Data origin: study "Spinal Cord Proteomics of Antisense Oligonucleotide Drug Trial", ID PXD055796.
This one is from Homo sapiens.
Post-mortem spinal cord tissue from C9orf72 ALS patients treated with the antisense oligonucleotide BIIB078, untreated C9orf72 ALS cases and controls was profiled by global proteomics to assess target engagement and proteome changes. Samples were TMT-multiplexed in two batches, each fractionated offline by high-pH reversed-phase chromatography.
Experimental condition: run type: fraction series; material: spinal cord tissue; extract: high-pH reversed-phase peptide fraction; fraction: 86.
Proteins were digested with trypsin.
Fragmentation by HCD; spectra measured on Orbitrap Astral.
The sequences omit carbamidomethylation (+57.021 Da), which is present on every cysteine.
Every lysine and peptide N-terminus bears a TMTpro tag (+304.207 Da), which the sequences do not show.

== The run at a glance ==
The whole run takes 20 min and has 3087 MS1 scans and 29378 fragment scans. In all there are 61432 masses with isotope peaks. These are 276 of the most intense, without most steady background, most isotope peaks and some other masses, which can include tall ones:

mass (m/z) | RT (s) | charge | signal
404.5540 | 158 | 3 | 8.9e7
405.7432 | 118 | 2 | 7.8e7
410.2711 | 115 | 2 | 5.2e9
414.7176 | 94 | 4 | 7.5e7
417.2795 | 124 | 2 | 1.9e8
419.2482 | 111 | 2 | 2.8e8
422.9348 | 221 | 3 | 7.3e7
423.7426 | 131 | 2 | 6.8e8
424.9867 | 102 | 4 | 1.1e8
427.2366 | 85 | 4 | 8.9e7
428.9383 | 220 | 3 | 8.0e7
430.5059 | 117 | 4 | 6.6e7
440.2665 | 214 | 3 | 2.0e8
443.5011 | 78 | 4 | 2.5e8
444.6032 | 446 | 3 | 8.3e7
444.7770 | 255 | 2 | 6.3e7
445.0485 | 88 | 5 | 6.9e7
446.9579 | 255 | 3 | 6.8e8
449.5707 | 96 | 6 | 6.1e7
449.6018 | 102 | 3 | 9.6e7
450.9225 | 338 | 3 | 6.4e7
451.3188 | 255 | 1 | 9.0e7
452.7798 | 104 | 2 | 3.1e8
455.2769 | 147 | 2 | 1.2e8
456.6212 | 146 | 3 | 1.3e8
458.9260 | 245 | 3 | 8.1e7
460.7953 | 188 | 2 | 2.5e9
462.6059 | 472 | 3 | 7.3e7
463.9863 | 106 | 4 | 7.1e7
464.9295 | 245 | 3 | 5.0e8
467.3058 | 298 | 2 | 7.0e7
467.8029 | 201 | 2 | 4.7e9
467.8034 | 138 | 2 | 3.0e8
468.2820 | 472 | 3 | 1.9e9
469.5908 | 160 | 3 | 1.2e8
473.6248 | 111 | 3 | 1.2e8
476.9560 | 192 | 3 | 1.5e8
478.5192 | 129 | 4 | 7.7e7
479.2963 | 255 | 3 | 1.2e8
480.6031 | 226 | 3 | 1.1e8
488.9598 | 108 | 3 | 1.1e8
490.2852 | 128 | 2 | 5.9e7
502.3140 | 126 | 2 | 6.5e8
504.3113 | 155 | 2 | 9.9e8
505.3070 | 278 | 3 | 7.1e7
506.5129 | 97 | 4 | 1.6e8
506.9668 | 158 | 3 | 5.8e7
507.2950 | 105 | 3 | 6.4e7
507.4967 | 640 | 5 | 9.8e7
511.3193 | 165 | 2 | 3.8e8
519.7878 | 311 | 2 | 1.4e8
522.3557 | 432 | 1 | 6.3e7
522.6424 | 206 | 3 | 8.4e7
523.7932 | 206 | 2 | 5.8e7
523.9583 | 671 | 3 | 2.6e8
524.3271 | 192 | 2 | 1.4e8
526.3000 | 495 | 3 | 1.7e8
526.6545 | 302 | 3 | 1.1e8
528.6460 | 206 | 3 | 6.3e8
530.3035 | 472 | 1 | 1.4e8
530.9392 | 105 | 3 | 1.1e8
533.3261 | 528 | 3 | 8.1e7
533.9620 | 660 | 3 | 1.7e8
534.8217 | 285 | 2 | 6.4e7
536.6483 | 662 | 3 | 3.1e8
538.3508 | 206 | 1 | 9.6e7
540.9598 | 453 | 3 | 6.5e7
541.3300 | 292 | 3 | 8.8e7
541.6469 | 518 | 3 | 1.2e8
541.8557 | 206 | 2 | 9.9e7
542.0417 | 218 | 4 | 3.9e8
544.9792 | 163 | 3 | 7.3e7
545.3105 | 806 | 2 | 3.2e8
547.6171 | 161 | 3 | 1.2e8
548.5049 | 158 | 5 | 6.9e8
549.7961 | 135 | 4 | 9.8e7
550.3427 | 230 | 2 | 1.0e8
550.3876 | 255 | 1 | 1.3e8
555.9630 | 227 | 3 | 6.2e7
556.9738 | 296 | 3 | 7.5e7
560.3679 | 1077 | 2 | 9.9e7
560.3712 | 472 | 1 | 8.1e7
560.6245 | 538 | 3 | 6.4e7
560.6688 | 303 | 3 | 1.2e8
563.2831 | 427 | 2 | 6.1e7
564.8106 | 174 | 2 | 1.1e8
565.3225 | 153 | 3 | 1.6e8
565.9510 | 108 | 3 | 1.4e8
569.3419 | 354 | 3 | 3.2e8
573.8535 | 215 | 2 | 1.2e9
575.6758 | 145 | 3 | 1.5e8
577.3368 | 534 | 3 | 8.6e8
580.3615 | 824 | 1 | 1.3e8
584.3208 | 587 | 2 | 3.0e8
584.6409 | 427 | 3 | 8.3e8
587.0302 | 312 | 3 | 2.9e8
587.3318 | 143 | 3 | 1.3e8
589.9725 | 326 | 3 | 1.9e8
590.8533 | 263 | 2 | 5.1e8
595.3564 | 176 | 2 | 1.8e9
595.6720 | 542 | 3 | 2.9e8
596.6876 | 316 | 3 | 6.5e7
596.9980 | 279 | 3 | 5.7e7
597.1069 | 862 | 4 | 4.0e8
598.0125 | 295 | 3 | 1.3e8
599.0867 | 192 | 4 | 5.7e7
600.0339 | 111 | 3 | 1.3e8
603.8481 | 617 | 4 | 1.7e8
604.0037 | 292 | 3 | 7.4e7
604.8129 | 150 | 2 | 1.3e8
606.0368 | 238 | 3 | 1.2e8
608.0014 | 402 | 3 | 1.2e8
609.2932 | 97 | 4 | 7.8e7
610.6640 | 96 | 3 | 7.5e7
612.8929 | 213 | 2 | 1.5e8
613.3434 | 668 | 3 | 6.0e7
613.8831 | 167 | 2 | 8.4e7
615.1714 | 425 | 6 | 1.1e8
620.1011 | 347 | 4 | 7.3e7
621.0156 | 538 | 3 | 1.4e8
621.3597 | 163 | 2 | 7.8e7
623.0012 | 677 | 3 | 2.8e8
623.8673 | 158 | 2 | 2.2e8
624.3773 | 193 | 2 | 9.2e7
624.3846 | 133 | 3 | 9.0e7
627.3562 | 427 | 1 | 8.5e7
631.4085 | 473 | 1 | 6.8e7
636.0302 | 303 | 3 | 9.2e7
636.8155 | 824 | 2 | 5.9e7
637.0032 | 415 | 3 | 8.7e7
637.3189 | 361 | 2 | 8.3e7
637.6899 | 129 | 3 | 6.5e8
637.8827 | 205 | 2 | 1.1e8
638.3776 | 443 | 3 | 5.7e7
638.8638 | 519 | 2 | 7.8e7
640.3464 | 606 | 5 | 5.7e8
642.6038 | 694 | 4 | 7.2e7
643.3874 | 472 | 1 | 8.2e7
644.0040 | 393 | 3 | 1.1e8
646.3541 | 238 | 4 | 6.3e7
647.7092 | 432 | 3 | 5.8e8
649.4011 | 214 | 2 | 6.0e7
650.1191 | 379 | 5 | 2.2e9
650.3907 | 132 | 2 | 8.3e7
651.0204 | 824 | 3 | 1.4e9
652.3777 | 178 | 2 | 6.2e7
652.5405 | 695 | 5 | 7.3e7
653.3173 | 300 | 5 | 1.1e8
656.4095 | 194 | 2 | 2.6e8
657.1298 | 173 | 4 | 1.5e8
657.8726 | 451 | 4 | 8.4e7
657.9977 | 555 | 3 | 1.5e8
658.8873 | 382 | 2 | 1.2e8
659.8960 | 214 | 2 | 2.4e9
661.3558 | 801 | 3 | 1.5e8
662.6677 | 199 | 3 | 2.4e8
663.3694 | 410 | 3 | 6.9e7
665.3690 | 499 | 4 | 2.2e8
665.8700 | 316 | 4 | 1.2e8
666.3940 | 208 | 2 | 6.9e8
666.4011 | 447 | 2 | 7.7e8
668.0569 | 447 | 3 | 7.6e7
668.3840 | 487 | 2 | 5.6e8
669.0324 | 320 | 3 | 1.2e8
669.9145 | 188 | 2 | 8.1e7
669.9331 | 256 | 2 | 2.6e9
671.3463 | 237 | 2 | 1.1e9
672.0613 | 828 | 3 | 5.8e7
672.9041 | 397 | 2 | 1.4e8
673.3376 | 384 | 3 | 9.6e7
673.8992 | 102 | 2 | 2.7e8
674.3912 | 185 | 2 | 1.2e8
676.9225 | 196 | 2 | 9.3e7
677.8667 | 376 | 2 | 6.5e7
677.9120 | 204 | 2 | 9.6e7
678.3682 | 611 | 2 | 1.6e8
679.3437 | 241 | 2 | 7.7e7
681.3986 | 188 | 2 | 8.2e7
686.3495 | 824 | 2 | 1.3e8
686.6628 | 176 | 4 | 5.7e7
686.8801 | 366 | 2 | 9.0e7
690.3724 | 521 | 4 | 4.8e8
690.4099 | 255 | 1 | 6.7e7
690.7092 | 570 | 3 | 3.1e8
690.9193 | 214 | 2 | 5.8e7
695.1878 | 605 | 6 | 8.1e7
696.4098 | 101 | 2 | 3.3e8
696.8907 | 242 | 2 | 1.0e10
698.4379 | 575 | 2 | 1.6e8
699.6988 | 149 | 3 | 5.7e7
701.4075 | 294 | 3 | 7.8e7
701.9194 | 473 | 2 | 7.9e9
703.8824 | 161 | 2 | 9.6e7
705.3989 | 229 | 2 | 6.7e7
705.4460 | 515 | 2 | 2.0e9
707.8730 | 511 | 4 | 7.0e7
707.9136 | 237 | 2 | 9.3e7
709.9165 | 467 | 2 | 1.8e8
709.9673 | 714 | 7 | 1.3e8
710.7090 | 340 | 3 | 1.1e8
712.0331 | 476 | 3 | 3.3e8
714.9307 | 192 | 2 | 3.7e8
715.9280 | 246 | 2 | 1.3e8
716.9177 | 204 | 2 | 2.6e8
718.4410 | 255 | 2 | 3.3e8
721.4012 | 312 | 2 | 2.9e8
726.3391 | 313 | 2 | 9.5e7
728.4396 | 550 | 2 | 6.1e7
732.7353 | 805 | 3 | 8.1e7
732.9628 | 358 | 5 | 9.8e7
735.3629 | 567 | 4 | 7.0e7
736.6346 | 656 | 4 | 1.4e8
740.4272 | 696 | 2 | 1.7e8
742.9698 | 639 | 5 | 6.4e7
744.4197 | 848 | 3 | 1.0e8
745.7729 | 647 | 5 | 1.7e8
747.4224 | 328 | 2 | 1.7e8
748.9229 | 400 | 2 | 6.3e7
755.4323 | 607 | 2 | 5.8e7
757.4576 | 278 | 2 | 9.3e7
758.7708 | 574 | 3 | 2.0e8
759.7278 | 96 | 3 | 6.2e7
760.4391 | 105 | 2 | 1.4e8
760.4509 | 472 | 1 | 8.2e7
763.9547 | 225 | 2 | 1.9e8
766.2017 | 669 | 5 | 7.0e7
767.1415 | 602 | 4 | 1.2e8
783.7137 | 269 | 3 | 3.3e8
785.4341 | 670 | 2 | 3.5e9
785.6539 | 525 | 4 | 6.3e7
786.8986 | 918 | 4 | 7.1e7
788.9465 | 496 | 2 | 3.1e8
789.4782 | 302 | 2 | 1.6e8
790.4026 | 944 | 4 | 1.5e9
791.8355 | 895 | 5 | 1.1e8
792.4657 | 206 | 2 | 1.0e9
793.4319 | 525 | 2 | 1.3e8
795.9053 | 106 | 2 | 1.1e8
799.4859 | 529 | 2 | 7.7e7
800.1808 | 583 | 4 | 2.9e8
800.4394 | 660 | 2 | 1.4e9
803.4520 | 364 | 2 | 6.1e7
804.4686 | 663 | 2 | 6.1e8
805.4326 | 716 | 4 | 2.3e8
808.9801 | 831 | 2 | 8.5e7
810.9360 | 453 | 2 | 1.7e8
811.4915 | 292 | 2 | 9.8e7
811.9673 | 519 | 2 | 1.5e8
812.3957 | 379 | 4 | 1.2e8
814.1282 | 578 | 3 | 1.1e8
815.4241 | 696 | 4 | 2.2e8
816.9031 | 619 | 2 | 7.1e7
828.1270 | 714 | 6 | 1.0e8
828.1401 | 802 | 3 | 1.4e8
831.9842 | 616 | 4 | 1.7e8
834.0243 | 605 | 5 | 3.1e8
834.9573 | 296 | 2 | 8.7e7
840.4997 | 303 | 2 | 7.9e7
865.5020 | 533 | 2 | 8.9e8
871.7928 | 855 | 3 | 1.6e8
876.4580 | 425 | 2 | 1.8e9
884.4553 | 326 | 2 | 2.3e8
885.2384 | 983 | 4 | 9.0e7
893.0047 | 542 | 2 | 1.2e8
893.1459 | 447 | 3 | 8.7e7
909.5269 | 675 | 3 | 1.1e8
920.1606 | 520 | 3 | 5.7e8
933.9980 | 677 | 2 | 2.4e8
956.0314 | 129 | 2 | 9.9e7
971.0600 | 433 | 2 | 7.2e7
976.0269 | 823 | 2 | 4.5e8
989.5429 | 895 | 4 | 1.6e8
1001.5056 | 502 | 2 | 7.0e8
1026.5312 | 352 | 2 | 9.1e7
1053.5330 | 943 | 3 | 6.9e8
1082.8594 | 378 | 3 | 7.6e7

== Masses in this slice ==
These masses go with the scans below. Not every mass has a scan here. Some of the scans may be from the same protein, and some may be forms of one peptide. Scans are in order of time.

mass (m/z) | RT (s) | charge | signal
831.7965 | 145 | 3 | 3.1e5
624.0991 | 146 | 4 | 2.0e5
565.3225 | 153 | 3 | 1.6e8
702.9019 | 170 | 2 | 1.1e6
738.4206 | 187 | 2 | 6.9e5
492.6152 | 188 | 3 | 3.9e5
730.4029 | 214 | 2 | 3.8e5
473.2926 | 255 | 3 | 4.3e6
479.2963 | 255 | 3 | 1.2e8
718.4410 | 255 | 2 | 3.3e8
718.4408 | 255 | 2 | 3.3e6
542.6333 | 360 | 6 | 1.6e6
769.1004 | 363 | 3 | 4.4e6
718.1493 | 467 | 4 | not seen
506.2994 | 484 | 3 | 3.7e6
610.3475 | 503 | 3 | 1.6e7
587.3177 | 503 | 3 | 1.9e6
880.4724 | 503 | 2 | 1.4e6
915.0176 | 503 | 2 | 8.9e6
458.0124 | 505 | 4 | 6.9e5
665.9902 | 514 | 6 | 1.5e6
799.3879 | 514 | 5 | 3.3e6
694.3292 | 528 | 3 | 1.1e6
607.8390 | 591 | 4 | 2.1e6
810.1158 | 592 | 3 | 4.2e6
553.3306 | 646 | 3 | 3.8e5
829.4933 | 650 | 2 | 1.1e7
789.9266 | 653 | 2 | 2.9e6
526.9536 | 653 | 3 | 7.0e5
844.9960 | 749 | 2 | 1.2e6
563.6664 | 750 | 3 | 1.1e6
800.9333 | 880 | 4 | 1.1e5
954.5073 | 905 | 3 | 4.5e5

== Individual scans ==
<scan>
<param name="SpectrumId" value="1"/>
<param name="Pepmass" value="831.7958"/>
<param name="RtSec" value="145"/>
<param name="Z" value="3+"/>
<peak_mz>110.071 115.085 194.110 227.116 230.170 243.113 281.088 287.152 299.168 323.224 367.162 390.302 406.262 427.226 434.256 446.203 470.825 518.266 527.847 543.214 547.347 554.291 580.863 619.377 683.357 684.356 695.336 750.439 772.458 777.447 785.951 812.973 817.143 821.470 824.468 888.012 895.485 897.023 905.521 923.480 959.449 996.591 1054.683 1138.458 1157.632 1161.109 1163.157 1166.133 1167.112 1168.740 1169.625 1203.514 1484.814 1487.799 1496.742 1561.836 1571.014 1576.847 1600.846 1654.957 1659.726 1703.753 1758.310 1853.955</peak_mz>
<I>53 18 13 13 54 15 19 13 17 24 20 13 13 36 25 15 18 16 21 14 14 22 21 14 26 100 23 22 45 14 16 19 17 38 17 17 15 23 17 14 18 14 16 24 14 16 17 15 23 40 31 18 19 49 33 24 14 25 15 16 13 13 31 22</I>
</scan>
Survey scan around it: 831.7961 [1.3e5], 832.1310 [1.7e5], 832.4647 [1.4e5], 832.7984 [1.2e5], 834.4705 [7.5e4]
Plausible peptides:
#1 EYSPAATTAENGGGKK: high
From: Sodium/potassium-transporting ATPase subunit alpha-2 (ATP1A2, P50993)
Peak labels: a1 at 406.262; b1 at 434.256; y3 2+ at 470.825; y5 2+ at 527.847; b3 at 684.356; y10-NH3 2+ at 777.447; y10 2+ at 785.951; y11-NH3 2+ at 812.973; y11 2+ at 821.470; a6 at 895.485; y13-NH3 2+ at 897.023; y13 2+ at 905.521; b6 at 923.480; y5 at 1054.683; y6 at 1168.740; b12 at 1496.742

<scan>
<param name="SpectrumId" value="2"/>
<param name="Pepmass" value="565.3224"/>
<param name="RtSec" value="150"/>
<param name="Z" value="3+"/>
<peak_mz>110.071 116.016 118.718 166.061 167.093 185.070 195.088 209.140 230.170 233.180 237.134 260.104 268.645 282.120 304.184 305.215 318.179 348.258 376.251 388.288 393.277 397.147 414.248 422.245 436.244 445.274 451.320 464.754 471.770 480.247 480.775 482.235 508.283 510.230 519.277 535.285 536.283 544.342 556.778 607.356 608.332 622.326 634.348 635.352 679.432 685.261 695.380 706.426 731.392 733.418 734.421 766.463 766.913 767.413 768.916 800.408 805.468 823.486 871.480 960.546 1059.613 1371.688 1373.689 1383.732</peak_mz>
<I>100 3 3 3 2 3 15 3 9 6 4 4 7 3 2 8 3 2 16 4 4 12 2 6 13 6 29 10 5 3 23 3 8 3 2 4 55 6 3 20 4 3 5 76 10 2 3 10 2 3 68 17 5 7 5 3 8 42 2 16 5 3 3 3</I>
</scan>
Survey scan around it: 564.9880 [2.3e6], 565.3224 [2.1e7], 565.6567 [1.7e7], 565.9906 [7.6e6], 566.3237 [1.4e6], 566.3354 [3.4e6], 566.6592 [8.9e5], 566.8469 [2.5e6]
Plausible peptides:
#1 ACVVHGSDLK: high
From: Sodium/potassium-transporting ATPase subunit alpha-2 (ATP1A2, P50993) (or a close relative)
Peak labels: Imm-H at 110.071; int. HG-CO at 167.093; int. HG at 195.088; int. VH-CO at 209.140; int. VH at 237.134; int. CV at 260.104; int. HGS at 282.120; tag ion at 305.215; a1 at 348.258; b1 at 376.251; int. HGSD at 397.147; b5 2+ at 436.244; y1 at 451.320; b6 2+ at 464.754; y6-H2O 2+ at 471.770; y6 2+ at 480.775; a2 at 508.283; b2 at 536.283; b8-H2O 2+ at 556.778; a3 at 607.356; b9 2+ at 622.326; b3 at 635.352; y3 at 679.432; a4 at 706.426; b4 at 734.421; y4 at 766.463; y5-H2O at 805.468; y5 at 823.486; b5 at 871.480; y6 at 960.546; y7 at 1059.613

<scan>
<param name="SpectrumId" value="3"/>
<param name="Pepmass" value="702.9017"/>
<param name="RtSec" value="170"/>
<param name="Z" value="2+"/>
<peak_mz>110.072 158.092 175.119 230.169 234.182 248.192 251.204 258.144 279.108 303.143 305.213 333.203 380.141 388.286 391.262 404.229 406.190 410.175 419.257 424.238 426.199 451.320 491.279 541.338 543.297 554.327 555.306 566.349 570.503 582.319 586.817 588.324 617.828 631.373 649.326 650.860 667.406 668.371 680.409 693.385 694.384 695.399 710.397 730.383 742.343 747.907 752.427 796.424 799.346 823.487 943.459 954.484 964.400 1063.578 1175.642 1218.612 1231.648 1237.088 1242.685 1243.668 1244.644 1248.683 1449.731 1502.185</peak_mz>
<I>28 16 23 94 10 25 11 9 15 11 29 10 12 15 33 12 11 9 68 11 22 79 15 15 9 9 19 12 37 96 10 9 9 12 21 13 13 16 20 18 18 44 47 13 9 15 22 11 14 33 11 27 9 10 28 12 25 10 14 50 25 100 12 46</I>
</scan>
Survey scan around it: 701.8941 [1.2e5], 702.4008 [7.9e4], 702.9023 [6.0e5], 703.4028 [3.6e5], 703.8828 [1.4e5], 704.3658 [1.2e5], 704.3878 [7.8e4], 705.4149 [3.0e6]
Plausible peptides:
#1 NYIGSDK: high
From: Serum amyloid A-2 protein (SAA2, P0DJI9) (or a close relative)
Peak labels: int. IGS at 258.144; tag ion at 305.213; a1 at 391.262; b1 at 419.257; y1 at 451.320; a2 at 554.327; y2 at 566.349; b2 at 582.319; a3 at 667.406; y4-NH3 at 693.385; precursor-NH3 2+ at 694.384; b3 at 695.399; y4 at 710.397; b4 at 752.427; y5 at 823.487; b6 at 954.484

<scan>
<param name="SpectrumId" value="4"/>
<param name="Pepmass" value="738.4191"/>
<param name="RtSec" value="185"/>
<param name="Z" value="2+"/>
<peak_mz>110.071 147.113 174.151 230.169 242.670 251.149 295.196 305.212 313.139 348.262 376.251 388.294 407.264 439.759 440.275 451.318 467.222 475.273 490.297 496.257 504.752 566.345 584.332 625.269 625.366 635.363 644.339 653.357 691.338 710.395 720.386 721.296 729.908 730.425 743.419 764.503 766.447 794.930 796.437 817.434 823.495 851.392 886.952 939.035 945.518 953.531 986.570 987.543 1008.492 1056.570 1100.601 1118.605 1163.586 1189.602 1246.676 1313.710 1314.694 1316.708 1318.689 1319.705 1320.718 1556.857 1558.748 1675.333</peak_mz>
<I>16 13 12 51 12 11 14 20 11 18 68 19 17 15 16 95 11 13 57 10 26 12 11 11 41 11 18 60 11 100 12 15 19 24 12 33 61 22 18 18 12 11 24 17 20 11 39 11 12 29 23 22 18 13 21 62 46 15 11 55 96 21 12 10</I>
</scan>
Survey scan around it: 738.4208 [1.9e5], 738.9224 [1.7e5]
Against scan 3, this peptide measures about 71.03 Da heavier. Recurring here: scan 3's y1, y2, y4 and y5. Moved by the same mass: that scan's b1 to 490.297 (b2 here), b2 to 653.357 (b3 here), b3 to 766.447 (b4 here).
Plausible peptides:
#1 ANYIGSDK: high
From: Serum amyloid A-2 protein (SAA2, P0DJI9) (or a close relative)
Peak labels: tag ion at 305.212; a1 at 348.262; b1 at 376.251; y1 at 451.318; b2 at 490.297; y2 at 566.345; a3 at 625.366; y3-H2O at 635.363; b3 at 653.357; y4 at 710.395; precursor-NH3 2+ at 729.908; b4 at 766.447; y5 at 823.495; b7-NH3 at 1008.492; y7 at 1100.601

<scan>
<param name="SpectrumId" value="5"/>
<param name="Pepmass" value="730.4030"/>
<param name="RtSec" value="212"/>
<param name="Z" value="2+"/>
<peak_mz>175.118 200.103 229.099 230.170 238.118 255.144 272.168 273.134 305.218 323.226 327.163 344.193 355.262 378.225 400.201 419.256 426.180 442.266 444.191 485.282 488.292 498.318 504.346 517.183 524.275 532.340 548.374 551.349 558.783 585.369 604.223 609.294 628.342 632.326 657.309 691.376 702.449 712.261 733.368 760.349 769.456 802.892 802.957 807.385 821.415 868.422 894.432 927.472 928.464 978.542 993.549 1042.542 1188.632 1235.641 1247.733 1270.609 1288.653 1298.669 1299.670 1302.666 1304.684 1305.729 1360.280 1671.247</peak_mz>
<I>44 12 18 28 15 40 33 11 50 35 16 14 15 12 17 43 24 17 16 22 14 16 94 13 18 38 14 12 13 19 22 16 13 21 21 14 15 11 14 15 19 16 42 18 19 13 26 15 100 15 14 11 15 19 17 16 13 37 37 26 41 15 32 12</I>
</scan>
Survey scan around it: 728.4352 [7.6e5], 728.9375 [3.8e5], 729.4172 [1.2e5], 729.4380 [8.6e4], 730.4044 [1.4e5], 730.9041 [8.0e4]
Plausible peptides:
#1 NIPMSQVNPR: high
From: Sodium/potassium-transporting ATPase subunit alpha-2 (ATP1A2, P50993)
Peak labels: y1 at 175.118; y2-NH3 at 255.144; y2 at 272.168; b1 at 419.256; int. PMSQ at 444.191; y4 at 485.282; a2 at 504.346; b2 at 532.340; y8 at 928.464; b8 at 1188.632

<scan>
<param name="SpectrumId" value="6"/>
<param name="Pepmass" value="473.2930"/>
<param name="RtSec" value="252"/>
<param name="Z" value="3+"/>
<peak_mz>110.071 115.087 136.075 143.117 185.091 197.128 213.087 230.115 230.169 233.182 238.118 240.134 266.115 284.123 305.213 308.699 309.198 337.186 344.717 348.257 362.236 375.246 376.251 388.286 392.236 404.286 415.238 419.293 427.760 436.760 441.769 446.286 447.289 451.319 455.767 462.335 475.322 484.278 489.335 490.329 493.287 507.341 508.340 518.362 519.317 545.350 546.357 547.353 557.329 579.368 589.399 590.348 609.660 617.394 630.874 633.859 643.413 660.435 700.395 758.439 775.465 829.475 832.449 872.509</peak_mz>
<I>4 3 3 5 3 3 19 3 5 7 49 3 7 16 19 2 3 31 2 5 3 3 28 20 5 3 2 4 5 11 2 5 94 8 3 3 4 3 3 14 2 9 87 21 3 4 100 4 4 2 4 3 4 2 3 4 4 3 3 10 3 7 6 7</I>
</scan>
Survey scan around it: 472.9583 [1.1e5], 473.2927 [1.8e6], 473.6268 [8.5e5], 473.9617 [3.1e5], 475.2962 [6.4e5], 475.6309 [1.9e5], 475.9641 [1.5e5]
Plausible peptides: no reliable match

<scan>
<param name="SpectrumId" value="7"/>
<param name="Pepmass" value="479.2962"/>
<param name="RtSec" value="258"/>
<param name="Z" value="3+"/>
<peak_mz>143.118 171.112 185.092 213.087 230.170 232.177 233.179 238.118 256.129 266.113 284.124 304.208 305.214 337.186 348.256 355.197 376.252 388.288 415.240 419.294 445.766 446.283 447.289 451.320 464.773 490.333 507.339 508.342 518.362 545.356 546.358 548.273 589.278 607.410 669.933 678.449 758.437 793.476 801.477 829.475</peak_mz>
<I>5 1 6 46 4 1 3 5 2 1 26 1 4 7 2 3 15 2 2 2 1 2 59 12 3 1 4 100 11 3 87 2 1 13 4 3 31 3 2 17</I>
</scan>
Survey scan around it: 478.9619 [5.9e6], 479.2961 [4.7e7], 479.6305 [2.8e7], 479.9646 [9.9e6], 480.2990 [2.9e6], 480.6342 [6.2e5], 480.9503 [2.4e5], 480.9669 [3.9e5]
Plausible peptides:
#1 AAVPDAVGK: high
From: Sodium/potassium-transporting ATPase subunit alpha-2 (ATP1A2, P50993) (or a close relative)
Peak labels: int. AV-CO at 143.118; int. AV at 171.112; int. PD-CO at 185.092; int. PD at 213.087; int. PDA at 284.124; y3 2+ at 304.208; tag ion at 305.214; a1 at 348.256; b1 at 376.252; a2 at 419.294; y6 2+ at 445.766; b2 at 447.289; y1 at 451.320; y2-H2O at 490.333; y2 at 508.342; a3 at 518.362; b3 at 546.358; y3 at 607.410; y4 at 678.449; b5 at 758.437; y5 at 793.476; a6 at 801.477; b6 at 829.475

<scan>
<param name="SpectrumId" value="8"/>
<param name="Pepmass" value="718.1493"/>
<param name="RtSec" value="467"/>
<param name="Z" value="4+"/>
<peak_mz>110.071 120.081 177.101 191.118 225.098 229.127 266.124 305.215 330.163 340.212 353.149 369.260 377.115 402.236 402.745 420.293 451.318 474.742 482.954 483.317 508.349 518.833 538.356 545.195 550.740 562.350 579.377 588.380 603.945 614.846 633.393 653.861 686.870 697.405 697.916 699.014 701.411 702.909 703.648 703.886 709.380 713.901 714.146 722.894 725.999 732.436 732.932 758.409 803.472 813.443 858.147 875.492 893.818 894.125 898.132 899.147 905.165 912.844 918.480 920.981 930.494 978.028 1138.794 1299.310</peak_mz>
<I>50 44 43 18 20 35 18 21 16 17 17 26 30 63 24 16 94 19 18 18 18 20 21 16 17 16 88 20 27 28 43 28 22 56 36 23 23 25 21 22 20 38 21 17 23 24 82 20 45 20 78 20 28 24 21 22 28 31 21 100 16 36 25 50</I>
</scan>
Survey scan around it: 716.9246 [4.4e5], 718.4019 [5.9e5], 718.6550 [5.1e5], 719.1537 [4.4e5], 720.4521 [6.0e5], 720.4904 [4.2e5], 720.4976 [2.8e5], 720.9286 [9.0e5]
Plausible peptides:
#1 KVEALDEACTDLLSHQK: high
From: Phosphorylase b kinase regulatory subunit alpha, skeletal muscle isoform (PHKA1, P46020)
Peak labels: Imm-H at 110.071; tag ion at 305.215; int. TDL at 330.163; b1 2+ at 369.260; y4 2+ at 402.236; y1 at 451.318; b3 2+ at 483.317; b4 2+ at 518.833; y2-NH3 at 562.350; y2 at 579.377; y8-NH3 2+ at 614.846; b7 2+ at 697.405; precursor-NH3 4+ at 713.901; precursor-NH3 4+ isotope at 714.146; b8 2+ at 732.932; y4 at 803.472; b11 2+ at 920.981

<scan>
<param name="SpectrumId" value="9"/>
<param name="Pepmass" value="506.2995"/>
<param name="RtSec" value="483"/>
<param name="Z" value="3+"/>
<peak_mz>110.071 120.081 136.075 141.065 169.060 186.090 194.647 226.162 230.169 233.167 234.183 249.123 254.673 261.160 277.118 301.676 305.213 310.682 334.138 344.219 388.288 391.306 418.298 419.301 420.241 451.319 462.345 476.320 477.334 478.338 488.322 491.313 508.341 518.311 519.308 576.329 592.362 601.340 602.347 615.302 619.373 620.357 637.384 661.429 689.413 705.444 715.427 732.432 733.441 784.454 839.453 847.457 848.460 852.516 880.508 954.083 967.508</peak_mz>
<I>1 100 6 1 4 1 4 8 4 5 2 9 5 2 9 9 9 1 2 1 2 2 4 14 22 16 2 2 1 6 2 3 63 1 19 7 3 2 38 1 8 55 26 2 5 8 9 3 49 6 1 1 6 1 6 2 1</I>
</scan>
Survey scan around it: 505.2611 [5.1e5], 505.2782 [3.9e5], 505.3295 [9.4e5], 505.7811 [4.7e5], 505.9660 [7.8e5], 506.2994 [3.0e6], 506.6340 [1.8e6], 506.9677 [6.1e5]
Plausible peptides:
#1 DVTLFEGK: high
From: Queuosine 5'-phosphate N-glycosylase/hydrolase (QNG1, Q5T6V5)
Peak labels: Imm-F at 120.081; y1 2+ at 226.162; int. FE-CO at 249.123; y2 2+ at 254.673; int. LF at 261.160; int. FE at 277.118; tag ion at 305.213; y3-NH3 2+ at 310.682; int. FEG at 334.138; b1 at 420.241; y1 at 451.319; a2 at 491.313; y2 at 508.341; b2 at 519.308; a3 at 592.362; b3-H2O at 602.347; y3-H2O at 619.373; b3 at 620.357; y3 at 637.384; a4 at 705.444; b4-H2O at 715.427; b4 at 733.441; y4 at 784.454; a5 at 852.516; b5 at 880.508

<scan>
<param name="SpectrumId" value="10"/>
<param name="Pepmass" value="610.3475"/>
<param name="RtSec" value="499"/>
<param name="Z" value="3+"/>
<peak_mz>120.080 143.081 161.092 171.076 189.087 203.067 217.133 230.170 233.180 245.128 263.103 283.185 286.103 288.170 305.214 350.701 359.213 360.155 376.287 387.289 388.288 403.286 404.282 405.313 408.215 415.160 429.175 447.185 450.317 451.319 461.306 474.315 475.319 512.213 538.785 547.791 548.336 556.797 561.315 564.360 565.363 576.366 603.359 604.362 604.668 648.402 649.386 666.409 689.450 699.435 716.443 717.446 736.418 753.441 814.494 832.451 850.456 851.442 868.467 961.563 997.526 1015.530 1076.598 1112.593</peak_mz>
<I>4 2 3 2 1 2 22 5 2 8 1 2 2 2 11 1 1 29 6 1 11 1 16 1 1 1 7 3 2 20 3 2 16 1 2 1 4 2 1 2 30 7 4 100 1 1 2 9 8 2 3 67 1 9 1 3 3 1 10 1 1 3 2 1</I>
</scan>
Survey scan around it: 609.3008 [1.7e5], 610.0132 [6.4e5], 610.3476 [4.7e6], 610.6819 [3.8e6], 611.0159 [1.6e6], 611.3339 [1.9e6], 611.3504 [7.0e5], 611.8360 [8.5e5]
Plausible peptides:
#1 VAEIPFN(deam)STNK: high
From: Sodium/potassium-transporting ATPase subunit alpha-2 (ATP1A2, P50993) (or a close relative)
Peak labels: Imm-F at 120.080; int. ST-CO at 161.092; int. ST-H2O at 171.076; int. ST at 189.087; int. N(deam)S at 203.067; int. PF-CO at 217.133; int. PF at 245.128; int. FN(deam) at 263.103; y2 2+ at 283.185; tag ion at 305.214; int. PFN(deam) at 360.155; a1 at 376.287; b1 at 404.282; int. PFN(deam)S at 447.185; y1 at 451.319; b2 at 475.319; y7-H2O 2+ at 547.791; y2-NH3 at 548.336; y7 2+ at 556.797; y2 at 565.363; a3 at 576.366; b3 at 604.362; precursor-NH3 3+ at 604.668; y3-H2O at 648.402; y3-NH3 at 649.386; y3 at 666.409; a4 at 689.450; b4-H2O at 699.435; b4 at 717.446; y4-NH3 at 736.418; y4 at 753.441; b5 at 814.494; y5-H2O at 850.456; y5-NH3 at 851.442; y5 at 868.467; b6 at 961.563; y6-H2O at 997.526; y6 at 1015.530; b7 at 1076.598; y7 at 1112.593

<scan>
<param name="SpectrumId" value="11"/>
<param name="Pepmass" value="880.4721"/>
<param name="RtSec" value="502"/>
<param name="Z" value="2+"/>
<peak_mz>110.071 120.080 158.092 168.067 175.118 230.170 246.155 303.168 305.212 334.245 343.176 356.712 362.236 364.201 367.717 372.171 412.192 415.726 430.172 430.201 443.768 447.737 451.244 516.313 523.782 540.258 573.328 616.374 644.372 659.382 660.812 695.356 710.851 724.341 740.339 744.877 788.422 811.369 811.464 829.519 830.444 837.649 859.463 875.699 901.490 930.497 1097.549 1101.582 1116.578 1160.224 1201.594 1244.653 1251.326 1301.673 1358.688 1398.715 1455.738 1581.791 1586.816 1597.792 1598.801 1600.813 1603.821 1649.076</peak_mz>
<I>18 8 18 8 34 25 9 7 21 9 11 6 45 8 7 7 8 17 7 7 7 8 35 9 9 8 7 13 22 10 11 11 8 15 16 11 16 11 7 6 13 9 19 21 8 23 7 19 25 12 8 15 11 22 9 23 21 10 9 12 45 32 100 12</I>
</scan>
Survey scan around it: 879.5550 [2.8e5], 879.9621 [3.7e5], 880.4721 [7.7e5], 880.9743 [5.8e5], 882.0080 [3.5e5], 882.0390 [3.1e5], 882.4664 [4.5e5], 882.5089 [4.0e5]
Plausible peptides:
#1 GPGGAWAAEVISNAR: high
From: Serum amyloid A-2 protein (SAA2, P0DJI9)
Peak labels: y1-NH3 at 158.092; y1 at 175.118; y2 at 246.155; tag ion at 305.212; a1 at 334.245; y3-NH3 at 343.176; b1 at 362.236; y4-NH3 at 430.201; b3 at 516.313; int. PGGAWA at 540.258; b4 at 573.328; a5 at 616.374; b5 at 644.372; y6 at 659.382; y7 at 788.422; b6 at 830.444; y8 at 859.463; b7 at 901.490; y9 at 930.497; b9 at 1101.582; y10 at 1116.578; y12 at 1244.653; y13 at 1301.673; y14 at 1398.715

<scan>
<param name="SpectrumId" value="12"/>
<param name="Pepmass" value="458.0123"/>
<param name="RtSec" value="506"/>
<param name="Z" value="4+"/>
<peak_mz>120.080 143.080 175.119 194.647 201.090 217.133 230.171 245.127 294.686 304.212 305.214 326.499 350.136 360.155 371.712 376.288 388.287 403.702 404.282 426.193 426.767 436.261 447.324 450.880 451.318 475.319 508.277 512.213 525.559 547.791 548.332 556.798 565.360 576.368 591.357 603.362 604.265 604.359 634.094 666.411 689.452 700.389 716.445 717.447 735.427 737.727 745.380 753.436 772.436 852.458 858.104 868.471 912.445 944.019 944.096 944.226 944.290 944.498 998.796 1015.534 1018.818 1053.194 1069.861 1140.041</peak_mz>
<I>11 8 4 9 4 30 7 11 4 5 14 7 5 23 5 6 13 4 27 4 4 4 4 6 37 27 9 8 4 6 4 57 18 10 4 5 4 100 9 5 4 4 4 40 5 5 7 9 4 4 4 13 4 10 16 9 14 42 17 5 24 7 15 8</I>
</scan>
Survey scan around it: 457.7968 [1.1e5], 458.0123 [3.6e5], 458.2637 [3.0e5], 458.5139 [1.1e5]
Same neutral mass as scan 10, in a different charge state and at about the same time. Shared peaks include scan 10's b4, y1, y2, y3, y4, y5, y6 and y7 2+.
Plausible peptides:
#1 VAEIPFN(deam)STNK: high
From: Sodium/potassium-transporting ATPase subunit alpha-2 (ATP1A2, P50993) (or a close relative)
Peak labels: Imm-F at 120.080; int. PF-CO at 217.133; int. PF at 245.127; tag ion at 305.214; int. FN(deam)S at 350.136; int. PFN(deam) at 360.155; a1 at 376.288; b1 at 404.282; a2 at 447.324; y1 at 451.318; b2 at 475.319; y6 2+ at 508.277; y7-H2O 2+ at 547.791; y2-NH3 at 548.332; y7 2+ at 556.798; y2 at 565.360; a3 at 576.368; b3 at 604.359; y3 at 666.411; a4 at 689.452; b4 at 717.447; y4-H2O at 735.427; y4 at 753.436; y5 at 868.471; y6 at 1015.534

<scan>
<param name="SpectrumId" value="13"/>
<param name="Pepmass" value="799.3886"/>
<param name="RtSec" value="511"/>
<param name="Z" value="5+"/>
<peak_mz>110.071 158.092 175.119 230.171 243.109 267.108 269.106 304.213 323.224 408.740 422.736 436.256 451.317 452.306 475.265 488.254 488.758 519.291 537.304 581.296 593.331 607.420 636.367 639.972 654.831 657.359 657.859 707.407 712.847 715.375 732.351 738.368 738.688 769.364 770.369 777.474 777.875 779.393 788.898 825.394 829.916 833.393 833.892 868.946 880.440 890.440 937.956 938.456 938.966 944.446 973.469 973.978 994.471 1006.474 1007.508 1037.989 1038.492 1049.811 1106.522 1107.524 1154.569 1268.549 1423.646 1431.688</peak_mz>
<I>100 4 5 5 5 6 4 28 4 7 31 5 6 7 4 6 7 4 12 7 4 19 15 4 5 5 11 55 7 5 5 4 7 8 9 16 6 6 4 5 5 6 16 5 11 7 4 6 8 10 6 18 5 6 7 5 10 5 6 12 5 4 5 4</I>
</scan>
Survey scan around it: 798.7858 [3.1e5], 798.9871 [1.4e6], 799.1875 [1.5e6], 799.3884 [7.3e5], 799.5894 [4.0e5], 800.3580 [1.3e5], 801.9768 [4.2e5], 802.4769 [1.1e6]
Plausible peptides:
#1 MTVAHMWFDNQIHEADTTEDQSGATFDKR at M+3: high
From: Sodium/potassium-transporting ATPase subunit alpha-2 (ATP1A2, P50993)
Peak labels: Imm-H at 110.071; y1-NH3 at 158.092; y1 at 175.119; int. NQ at 243.109; int. HE at 267.108; int. HM at 269.106; y2 2+ at 304.213; b5 2+ at 422.736; b1 at 436.256; b6 2+ at 488.254; b6 2+ isotope at 488.758; b2-H2O at 519.291; b2 at 537.304; b7 2+ at 581.296; y8 2+ at 593.331; y2 at 607.420; b3 at 636.367; b8 2+ at 654.831; y9 2+ at 657.359; y9 2+ isotope at 657.859; b4 at 707.407; b10 2+ at 769.364; y11 2+ at 779.393; y12 2+ at 829.916; b11 2+ at 833.393; b11 2+ isotope at 833.892; y13 2+ at 880.440; y14 2+ at 937.956; y14 2+ isotope at 938.456; y14 2+ 2nd isotope at 938.966; y15 2+ at 973.469; y15 2+ isotope at 973.978; y16 2+ at 1037.989; y16 2+ isotope at 1038.492; y17 2+ at 1106.522

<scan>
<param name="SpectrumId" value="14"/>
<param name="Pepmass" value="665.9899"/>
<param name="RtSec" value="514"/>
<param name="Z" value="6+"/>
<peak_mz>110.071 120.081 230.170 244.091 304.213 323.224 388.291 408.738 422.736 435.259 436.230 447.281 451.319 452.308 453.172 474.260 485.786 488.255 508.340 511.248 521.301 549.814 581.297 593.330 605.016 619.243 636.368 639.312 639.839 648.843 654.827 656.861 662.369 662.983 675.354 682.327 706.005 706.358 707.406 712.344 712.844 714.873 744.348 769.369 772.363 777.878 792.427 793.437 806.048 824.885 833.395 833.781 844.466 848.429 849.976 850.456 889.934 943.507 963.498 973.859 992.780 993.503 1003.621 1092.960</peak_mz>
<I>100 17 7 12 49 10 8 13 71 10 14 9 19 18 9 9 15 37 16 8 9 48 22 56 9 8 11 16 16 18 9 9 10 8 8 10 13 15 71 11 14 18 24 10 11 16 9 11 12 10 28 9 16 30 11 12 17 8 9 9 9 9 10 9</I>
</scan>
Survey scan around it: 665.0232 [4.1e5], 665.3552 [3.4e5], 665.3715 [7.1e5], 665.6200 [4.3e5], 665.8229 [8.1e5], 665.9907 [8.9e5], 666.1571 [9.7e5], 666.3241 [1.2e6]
Plausible peptides:
#1 MTVAHMWFDNQIHEADTTEDQSGATFDKR at M+1: high
From: Sodium/potassium-transporting ATPase subunit alpha-2 (ATP1A2, P50993)
Peak labels: Imm-H at 110.071; Imm-F at 120.081; int. DQ at 244.091; y2 2+ at 304.213; b5 2+ at 422.736; y4 2+ at 435.259; int. HEAD at 453.172; y5 2+ at 485.786; b6 2+ at 488.255; y6 2+ at 521.301; y7 2+ at 549.814; b7 2+ at 581.297; y8 2+ at 593.330; b3 at 636.368; b13 3+ at 639.312; y9-NH3 2+ at 648.843; b8 2+ at 654.827; precursor-NH3 6+ at 662.983; b14 3+ at 682.327; b15 3+ at 706.005; y10-NH3 2+ at 706.358; b4 at 707.406; b9 2+ at 712.344; b9 2+ isotope at 712.844; y10 2+ at 714.873; b16 3+ at 744.348; b10 2+ at 769.369; b11-NH3 2+ at 824.885; b11 2+ at 833.395; b5 at 844.466; b12 2+ at 889.934

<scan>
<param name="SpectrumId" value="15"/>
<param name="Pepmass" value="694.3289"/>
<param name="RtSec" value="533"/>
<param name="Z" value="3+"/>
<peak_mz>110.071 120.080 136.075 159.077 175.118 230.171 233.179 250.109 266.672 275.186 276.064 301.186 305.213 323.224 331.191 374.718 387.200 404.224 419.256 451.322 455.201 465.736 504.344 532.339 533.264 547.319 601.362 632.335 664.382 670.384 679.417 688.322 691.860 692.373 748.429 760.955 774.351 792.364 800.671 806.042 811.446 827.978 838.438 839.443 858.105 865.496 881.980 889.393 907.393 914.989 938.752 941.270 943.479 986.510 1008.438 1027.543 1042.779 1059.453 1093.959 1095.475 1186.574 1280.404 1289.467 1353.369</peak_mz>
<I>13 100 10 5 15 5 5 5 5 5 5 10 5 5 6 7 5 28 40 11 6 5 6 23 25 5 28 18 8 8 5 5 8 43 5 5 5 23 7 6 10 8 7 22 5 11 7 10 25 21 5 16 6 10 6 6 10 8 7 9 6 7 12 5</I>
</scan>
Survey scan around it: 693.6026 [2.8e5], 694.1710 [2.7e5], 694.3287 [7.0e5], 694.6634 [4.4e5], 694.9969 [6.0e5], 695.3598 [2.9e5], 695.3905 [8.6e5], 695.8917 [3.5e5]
Plausible peptides:
#1 NICFFSTN(deam)CVEGTAR: high
From: Sodium/potassium-transporting ATPase subunit alpha-2 (ATP1A2, P50993) (or a close relative)
Peak labels: Imm-F at 120.080; int. GT at 159.077; y1 at 175.118; int. N(deam)C at 276.064; tag ion at 305.213; y4-NH3 at 387.200; y4 at 404.224; b1 at 419.256; a2 at 504.344; b2 at 532.339; y5 at 533.264; y6 at 632.335; a3 at 664.382; precursor-H2O 3+ at 688.322; b3 at 692.373; y7-H2O at 774.351; y7 at 792.364; a4 at 811.446; b4 at 839.443; y8 at 907.393; b5 at 986.510; y9 at 1008.438; y10 at 1095.475

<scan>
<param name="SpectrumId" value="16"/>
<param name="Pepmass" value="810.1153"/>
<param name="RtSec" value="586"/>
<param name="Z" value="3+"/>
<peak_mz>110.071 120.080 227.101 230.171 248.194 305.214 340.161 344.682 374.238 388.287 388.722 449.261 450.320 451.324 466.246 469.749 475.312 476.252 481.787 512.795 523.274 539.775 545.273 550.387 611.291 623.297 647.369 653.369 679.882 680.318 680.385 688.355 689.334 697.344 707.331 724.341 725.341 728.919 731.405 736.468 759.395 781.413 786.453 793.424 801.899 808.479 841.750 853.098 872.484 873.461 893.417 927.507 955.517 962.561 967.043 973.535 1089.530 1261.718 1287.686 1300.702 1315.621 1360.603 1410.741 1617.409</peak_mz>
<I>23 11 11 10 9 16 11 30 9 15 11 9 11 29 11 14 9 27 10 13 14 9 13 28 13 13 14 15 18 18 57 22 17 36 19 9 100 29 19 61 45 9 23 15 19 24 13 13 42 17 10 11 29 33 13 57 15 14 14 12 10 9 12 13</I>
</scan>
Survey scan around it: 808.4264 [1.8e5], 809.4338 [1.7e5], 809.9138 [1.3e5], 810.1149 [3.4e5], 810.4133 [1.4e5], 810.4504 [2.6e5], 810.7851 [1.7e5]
Plausible peptides:
#1 DGPNALTPPPTTPEWVK: high
From: Sodium/potassium-transporting ATPase subunit alpha-2 (ATP1A2, P50993) (or a close relative)
Peak labels: tag ion at 305.214; int. GPNA at 340.161; a2 at 449.261; y1 at 451.324; y5 2+ at 481.787; y2 at 550.387; y9 2+ at 679.882; b4 at 688.355; a5 at 731.405; y3 at 736.468; b5 at 759.395; b6 at 872.484; b7-H2O at 955.517; y5 at 962.561; b7 at 973.535; y8 at 1261.718

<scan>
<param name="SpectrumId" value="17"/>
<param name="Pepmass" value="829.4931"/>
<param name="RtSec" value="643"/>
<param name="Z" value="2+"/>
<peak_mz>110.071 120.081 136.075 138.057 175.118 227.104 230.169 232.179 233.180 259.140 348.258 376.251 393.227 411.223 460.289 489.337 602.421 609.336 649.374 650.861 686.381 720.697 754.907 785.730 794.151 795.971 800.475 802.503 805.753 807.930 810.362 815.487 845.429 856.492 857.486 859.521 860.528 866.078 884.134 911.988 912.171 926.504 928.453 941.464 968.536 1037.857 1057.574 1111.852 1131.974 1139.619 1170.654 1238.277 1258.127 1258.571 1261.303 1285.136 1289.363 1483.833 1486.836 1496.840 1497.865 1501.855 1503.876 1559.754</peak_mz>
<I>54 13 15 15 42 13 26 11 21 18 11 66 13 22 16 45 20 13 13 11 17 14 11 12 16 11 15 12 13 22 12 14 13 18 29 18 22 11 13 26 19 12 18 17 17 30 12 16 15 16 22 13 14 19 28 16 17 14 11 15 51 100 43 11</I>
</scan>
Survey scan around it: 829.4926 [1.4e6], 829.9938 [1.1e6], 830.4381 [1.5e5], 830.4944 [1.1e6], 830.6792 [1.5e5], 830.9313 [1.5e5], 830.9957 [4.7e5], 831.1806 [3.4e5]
Plausible peptides:
#1 AIIAEGIPEALTR: high
From: ATP-citrate synthase (ACLY, P53396)
Peak labels: y1 at 175.118; y2-NH3 at 259.140; a1 at 348.258; b1 at 376.251; int. IPEA at 411.223; y4 at 460.289; b2 at 489.337; b3 at 602.421; y6 at 686.381; b5 at 802.503; y8 at 856.492; b6 at 859.521

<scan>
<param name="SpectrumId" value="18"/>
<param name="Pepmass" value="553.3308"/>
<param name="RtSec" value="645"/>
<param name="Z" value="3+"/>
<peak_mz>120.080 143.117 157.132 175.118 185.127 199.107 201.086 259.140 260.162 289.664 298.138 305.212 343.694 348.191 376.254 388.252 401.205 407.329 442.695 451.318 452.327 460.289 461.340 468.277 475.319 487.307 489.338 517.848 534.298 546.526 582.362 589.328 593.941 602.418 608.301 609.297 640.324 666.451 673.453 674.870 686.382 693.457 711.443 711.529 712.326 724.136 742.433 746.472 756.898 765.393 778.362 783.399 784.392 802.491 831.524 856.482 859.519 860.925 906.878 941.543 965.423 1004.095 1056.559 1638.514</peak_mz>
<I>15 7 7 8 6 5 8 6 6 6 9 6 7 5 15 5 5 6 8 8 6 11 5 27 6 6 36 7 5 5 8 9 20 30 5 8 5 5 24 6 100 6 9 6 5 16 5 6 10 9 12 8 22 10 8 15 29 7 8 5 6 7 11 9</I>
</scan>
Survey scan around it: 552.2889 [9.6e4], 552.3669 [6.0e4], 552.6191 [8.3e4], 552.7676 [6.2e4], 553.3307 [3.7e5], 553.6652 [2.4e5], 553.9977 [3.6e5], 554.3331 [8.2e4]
The same neutral mass as scan 17, in a different charge state and at about the same time. Shared peaks include that scan's b2, b3, b5, b6, y1, y4, y6 and y8.
Plausible peptides:
#1 AIIAEGIPEALTR: high
From: ATP-citrate synthase (ACLY, P53396)
Peak labels: int. IA-CO at 157.132; y1 at 175.118; int. IA at 185.127; int. AE at 201.086; y2-NH3 at 259.140; int. PEA at 298.138; tag ion at 305.212; y6 2+ at 343.694; b1 at 376.254; y4 at 460.289; a2 at 461.340; b2 at 489.338; y5 at 589.328; b3 at 602.418; b4 at 673.453; y6 at 686.382; b5 at 802.491; a6 at 831.524; y8 at 856.482; b6 at 859.519; y10 at 1056.559

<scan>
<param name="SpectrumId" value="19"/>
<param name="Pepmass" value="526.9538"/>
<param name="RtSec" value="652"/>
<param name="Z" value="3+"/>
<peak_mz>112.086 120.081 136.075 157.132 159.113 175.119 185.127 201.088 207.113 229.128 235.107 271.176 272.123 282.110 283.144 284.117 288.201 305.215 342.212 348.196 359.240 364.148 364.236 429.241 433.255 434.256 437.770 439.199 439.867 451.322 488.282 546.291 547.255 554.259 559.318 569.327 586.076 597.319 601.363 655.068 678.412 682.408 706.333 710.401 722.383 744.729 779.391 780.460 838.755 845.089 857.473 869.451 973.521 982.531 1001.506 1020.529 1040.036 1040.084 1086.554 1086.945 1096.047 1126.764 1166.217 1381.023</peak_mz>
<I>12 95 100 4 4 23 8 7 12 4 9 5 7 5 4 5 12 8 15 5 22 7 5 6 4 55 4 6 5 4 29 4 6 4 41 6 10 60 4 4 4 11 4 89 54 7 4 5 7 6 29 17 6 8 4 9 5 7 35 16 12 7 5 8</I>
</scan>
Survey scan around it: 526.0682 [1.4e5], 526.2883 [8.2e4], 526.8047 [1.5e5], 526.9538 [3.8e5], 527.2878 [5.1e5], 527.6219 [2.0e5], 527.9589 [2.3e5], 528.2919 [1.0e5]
Plausible peptides:
#1 EYLFYAEALR: high
From: Sorting nexin-4 (SNX4, O95219)
Peak labels: Imm-R-NH3 at 112.086; Imm-F at 120.081; Imm-Y at 136.075; int. AL-CO at 157.132; y1 at 175.119; int. AL at 185.127; int. AE at 201.088; int. YA-CO at 207.113; int. YA at 235.107; y2-NH3 at 271.176; int. AEA at 272.123; y2 at 288.201; tag ion at 305.215; y3-NH3 at 342.212; y3 at 359.240; int. YAE at 364.148; b1 at 434.256; y4 at 488.282; y5 at 559.318; a2 at 569.327; b2 at 597.319; a3 at 682.408; b3 at 710.401; y6 at 722.383; b4 at 857.473; y7 at 869.451; y8 at 982.531; b5 at 1020.529

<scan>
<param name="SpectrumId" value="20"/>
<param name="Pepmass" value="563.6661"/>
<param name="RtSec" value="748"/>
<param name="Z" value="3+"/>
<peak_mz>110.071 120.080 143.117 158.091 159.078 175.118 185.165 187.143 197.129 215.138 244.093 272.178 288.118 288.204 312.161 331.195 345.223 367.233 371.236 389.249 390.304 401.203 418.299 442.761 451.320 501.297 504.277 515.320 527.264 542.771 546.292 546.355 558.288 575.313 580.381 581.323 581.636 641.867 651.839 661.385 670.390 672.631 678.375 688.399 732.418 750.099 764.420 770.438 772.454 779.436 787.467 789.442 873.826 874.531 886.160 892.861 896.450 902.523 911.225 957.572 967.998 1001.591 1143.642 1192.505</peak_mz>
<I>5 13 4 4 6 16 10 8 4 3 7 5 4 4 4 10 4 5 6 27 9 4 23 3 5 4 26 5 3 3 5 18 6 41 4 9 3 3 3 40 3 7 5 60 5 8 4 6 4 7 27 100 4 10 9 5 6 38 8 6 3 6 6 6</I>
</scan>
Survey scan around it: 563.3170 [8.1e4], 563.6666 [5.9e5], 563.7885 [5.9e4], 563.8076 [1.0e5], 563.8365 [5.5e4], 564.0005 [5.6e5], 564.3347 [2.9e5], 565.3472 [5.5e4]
Plausible peptides:
#1 IQDAGLVLADTLR: high
From: Hydroxyacid-oxoacid transhydrogenase, mitochondrial (ADHFE1, Q8IWW8)
Peak labels: y1-NH3 at 158.091; y1 at 175.118; int. TL-CO at 187.143; int. TL-H2O at 197.129; int. TL at 215.138; int. QD at 244.093; int. ADT at 288.118; y2 at 288.204; y3-H2O at 371.236; y3 at 389.249; a1 at 390.304; int. LADT at 401.203; b1 at 418.299; y4 at 504.277; b2 at 546.355; y5-NH3 at 558.288; y5 at 575.313; b3 at 661.385; y6-H2O at 670.390; y6 at 688.399; b4 at 732.418; y7-NH3 at 770.438; y7 at 787.467; b5 at 789.442; a6 at 874.531; b6 at 902.523; y9 at 957.572; b7 at 1001.591; y11 at 1143.642

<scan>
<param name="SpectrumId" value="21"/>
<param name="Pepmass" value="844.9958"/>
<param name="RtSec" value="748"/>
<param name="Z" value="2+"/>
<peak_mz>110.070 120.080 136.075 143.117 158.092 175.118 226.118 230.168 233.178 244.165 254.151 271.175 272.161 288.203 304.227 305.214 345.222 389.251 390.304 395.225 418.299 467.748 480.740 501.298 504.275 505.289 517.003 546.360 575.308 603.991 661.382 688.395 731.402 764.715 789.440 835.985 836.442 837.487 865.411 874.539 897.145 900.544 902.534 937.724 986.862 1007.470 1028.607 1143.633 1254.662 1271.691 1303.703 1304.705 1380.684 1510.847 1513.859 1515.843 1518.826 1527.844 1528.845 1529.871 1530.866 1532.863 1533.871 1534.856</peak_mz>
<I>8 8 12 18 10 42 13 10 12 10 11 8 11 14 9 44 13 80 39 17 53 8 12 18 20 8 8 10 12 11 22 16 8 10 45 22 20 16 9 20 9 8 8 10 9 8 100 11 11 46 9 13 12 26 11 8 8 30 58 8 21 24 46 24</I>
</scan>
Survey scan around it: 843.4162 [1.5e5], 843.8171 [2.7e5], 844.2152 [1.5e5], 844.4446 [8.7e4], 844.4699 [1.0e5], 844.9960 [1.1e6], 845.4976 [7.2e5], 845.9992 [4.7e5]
Same neutral mass as scan 20, at another charge and at about the same time. Shared peaks include that scan's b6, y1, y2, y3, y4, y5, y6 and y11.
Plausible peptides:
#1 IQDAGLVLADTLR: high
From: Hydroxyacid-oxoacid transhydrogenase, mitochondrial (ADHFE1, Q8IWW8)
Peak labels: y1-NH3 at 158.092; y1 at 175.118; y2-NH3 at 271.175; y2 at 288.203; tag ion at 305.214; y3 at 389.251; a1 at 390.304; b1 at 418.299; y4 at 504.275; b2 at 546.360; y5 at 575.308; b3 at 661.382; y6 at 688.395; b5 at 789.440; precursor-H2O 2+ at 835.985; y8 at 900.544; b6 at 902.534; y10 at 1028.607; y11 at 1143.633; y12-NH3 at 1254.662; y12 at 1271.691

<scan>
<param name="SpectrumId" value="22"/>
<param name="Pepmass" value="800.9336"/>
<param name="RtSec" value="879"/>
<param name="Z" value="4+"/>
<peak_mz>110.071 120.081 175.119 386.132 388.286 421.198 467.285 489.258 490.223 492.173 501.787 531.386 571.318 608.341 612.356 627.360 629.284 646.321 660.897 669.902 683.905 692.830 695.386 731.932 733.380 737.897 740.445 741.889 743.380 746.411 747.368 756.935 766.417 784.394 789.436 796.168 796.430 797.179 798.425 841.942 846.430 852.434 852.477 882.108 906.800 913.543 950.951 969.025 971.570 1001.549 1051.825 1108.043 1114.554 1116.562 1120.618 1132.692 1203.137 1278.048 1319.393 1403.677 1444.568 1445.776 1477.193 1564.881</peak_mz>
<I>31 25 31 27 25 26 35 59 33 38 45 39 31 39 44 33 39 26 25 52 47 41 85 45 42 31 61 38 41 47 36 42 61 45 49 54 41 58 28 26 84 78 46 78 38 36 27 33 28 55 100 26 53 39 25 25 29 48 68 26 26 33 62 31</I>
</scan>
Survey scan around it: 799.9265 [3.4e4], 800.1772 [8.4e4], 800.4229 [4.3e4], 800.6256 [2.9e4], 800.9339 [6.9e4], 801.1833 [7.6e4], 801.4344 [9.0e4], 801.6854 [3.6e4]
Plausible peptides:
#1 KQAADMILLDDNFASIVTGVEEGR: fairly high
From: Sodium/potassium-transporting ATPase subunit alpha-2 (ATP1A2, P50993) (or a close relative)
Peak labels: Imm-F at 120.081; y1 at 175.119; y4 at 490.223; b6 2+ at 627.360; y6-NH3 at 629.284; y6 at 646.321; b7 2+ at 683.905; b8-NH3 2+ at 731.932; b8 2+ at 740.445; y7 at 747.368; precursor-H2O 4+ at 796.430; y8 at 846.430; b12 2+ at 969.025

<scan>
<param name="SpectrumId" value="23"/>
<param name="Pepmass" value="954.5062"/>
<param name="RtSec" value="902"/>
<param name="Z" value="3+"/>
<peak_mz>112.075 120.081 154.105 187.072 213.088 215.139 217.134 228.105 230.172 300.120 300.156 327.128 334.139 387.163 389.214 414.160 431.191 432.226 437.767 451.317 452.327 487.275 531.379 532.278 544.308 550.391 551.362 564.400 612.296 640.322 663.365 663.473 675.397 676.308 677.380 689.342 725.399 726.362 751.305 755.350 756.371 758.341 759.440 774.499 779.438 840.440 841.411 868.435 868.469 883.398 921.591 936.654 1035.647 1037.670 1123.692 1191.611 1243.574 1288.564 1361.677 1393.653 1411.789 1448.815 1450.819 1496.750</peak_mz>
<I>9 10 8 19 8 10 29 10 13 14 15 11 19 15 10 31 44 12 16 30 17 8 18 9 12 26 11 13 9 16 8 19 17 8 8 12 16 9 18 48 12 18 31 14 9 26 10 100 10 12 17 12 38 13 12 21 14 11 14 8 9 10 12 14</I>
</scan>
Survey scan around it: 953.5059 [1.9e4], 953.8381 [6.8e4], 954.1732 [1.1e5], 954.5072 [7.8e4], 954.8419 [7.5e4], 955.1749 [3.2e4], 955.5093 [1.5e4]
Plausible peptides:
#1 DYGDLPFADIPNDSPFQIVK at M+2: fairly high
#2 DYGDLPFADIPN(deam)DSPFQIVK at M+1: very low
Deamidation and a 13C precursor both add about 1 Da.
From: Arginase-1 (ARG1, P05089)
Peak labels for the first candidate: Imm-F at 120.081; int. DSP at 300.120; int. ADI at 300.156; int. PND at 327.128; int. FAD at 334.139; int. FQI at 389.214; int. PNDS at 414.160; int. PFAD at 431.191; y1 at 451.317; y2 at 550.391; b3 at 640.322; y3 at 663.473; b4 at 755.350; y4-NH3 at 774.499; a5 at 840.440; b5 at 868.435; y5-NH3 at 921.591; y6 at 1035.647; y10 at 1448.815

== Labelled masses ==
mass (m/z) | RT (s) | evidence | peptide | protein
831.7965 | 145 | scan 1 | EYSPAATTAENGGGKK | ATP1A2
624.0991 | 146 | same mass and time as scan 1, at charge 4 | EYSPAATTAENGGGKK | ATP1A2
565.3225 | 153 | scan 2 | ACVVHGSDLK | ATP1A2 (or a close relative)
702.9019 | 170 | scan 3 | NYIGSDK | SAA2 (or a close relative)
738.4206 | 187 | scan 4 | ANYIGSDK | SAA2 (or a close relative)
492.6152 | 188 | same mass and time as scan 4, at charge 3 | ANYIGSDK | SAA2 (or a close relative)
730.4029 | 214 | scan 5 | NIPMSQVNPR | ATP1A2
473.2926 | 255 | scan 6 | unassigned | -
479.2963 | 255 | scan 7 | AAVPDAVGK | ATP1A2 (or a close relative)
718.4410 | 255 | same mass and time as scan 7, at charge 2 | AAVPDAVGK | ATP1A2 (or a close relative)
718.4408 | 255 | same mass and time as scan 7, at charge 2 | AAVPDAVGK | ATP1A2 (or a close relative)
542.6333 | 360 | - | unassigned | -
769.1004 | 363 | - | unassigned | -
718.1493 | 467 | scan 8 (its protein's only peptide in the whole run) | KVEALDEACTDLLSHQK | PHKA1 (rests on one peptide)
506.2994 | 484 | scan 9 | DVTLFEGK | QNG1
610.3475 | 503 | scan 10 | VAEIPFN(deam)STNK | ATP1A2 (or a close relative)
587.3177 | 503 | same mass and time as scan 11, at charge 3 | GPGGAWAAEVISNAR | SAA2
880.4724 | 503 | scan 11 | GPGGAWAAEVISNAR | SAA2
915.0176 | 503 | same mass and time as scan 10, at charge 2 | VAEIPFN(deam)STNK | ATP1A2 (or a close relative)
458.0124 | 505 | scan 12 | VAEIPFN(deam)STNK | ATP1A2 (or a close relative)
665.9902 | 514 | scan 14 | MTVAHMWFDNQIHEADTTEDQSGATFDKR at M+1 | ATP1A2
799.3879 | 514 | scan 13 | MTVAHMWFDNQIHEADTTEDQSGATFDKR at M+3 | ATP1A2
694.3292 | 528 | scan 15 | NICFFSTN(deam)CVEGTAR | ATP1A2 (or a close relative)
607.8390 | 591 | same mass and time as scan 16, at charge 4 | DGPNALTPPPTTPEWVK | ATP1A2 (or a close relative)
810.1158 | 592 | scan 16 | DGPNALTPPPTTPEWVK | ATP1A2 (or a close relative)
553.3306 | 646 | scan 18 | AIIAEGIPEALTR | ACLY
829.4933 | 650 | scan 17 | AIIAEGIPEALTR | ACLY
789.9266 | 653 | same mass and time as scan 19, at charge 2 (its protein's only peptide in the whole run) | EYLFYAEALR | SNX4 (rests on one peptide)
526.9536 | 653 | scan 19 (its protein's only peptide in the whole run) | EYLFYAEALR | SNX4 (rests on one peptide)
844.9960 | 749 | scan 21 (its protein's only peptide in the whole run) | IQDAGLVLADTLR | ADHFE1 (rests on one peptide)
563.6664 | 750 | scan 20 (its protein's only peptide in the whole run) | IQDAGLVLADTLR | ADHFE1 (rests on one peptide)
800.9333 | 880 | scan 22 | KQAADMILLDDNFASIVTGVEEGR | ATP1A2 (or a close relative)
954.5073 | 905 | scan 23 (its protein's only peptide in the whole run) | DYGDLPFADIPNDSPFQIVK at M+2 | ARG1 (rests on one peptide)

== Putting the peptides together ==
- Scans 1, 2, 5, 7, 10, 12, 13, 14, 15, 16 and 22: 9 peptides of Sodium/potassium-transporting ATPase subunit alpha-2 (ATP1A2, P50993). These scans cover residues 8-23, 73-89, 239-253, 384-412, 475-485, 594-602, 646-655, 659-668 and 740-763 of its 1020 residues. 6 of the peptides could also come from a close relative.
- Scans 3, 4 and 11: 3 peptides of Serum amyloid A-2 protein (SAA2, P0DJI9). These scans cover residues 45-52 and 66-80 of its 122 residues. 2 of the peptides could also come from a close relative.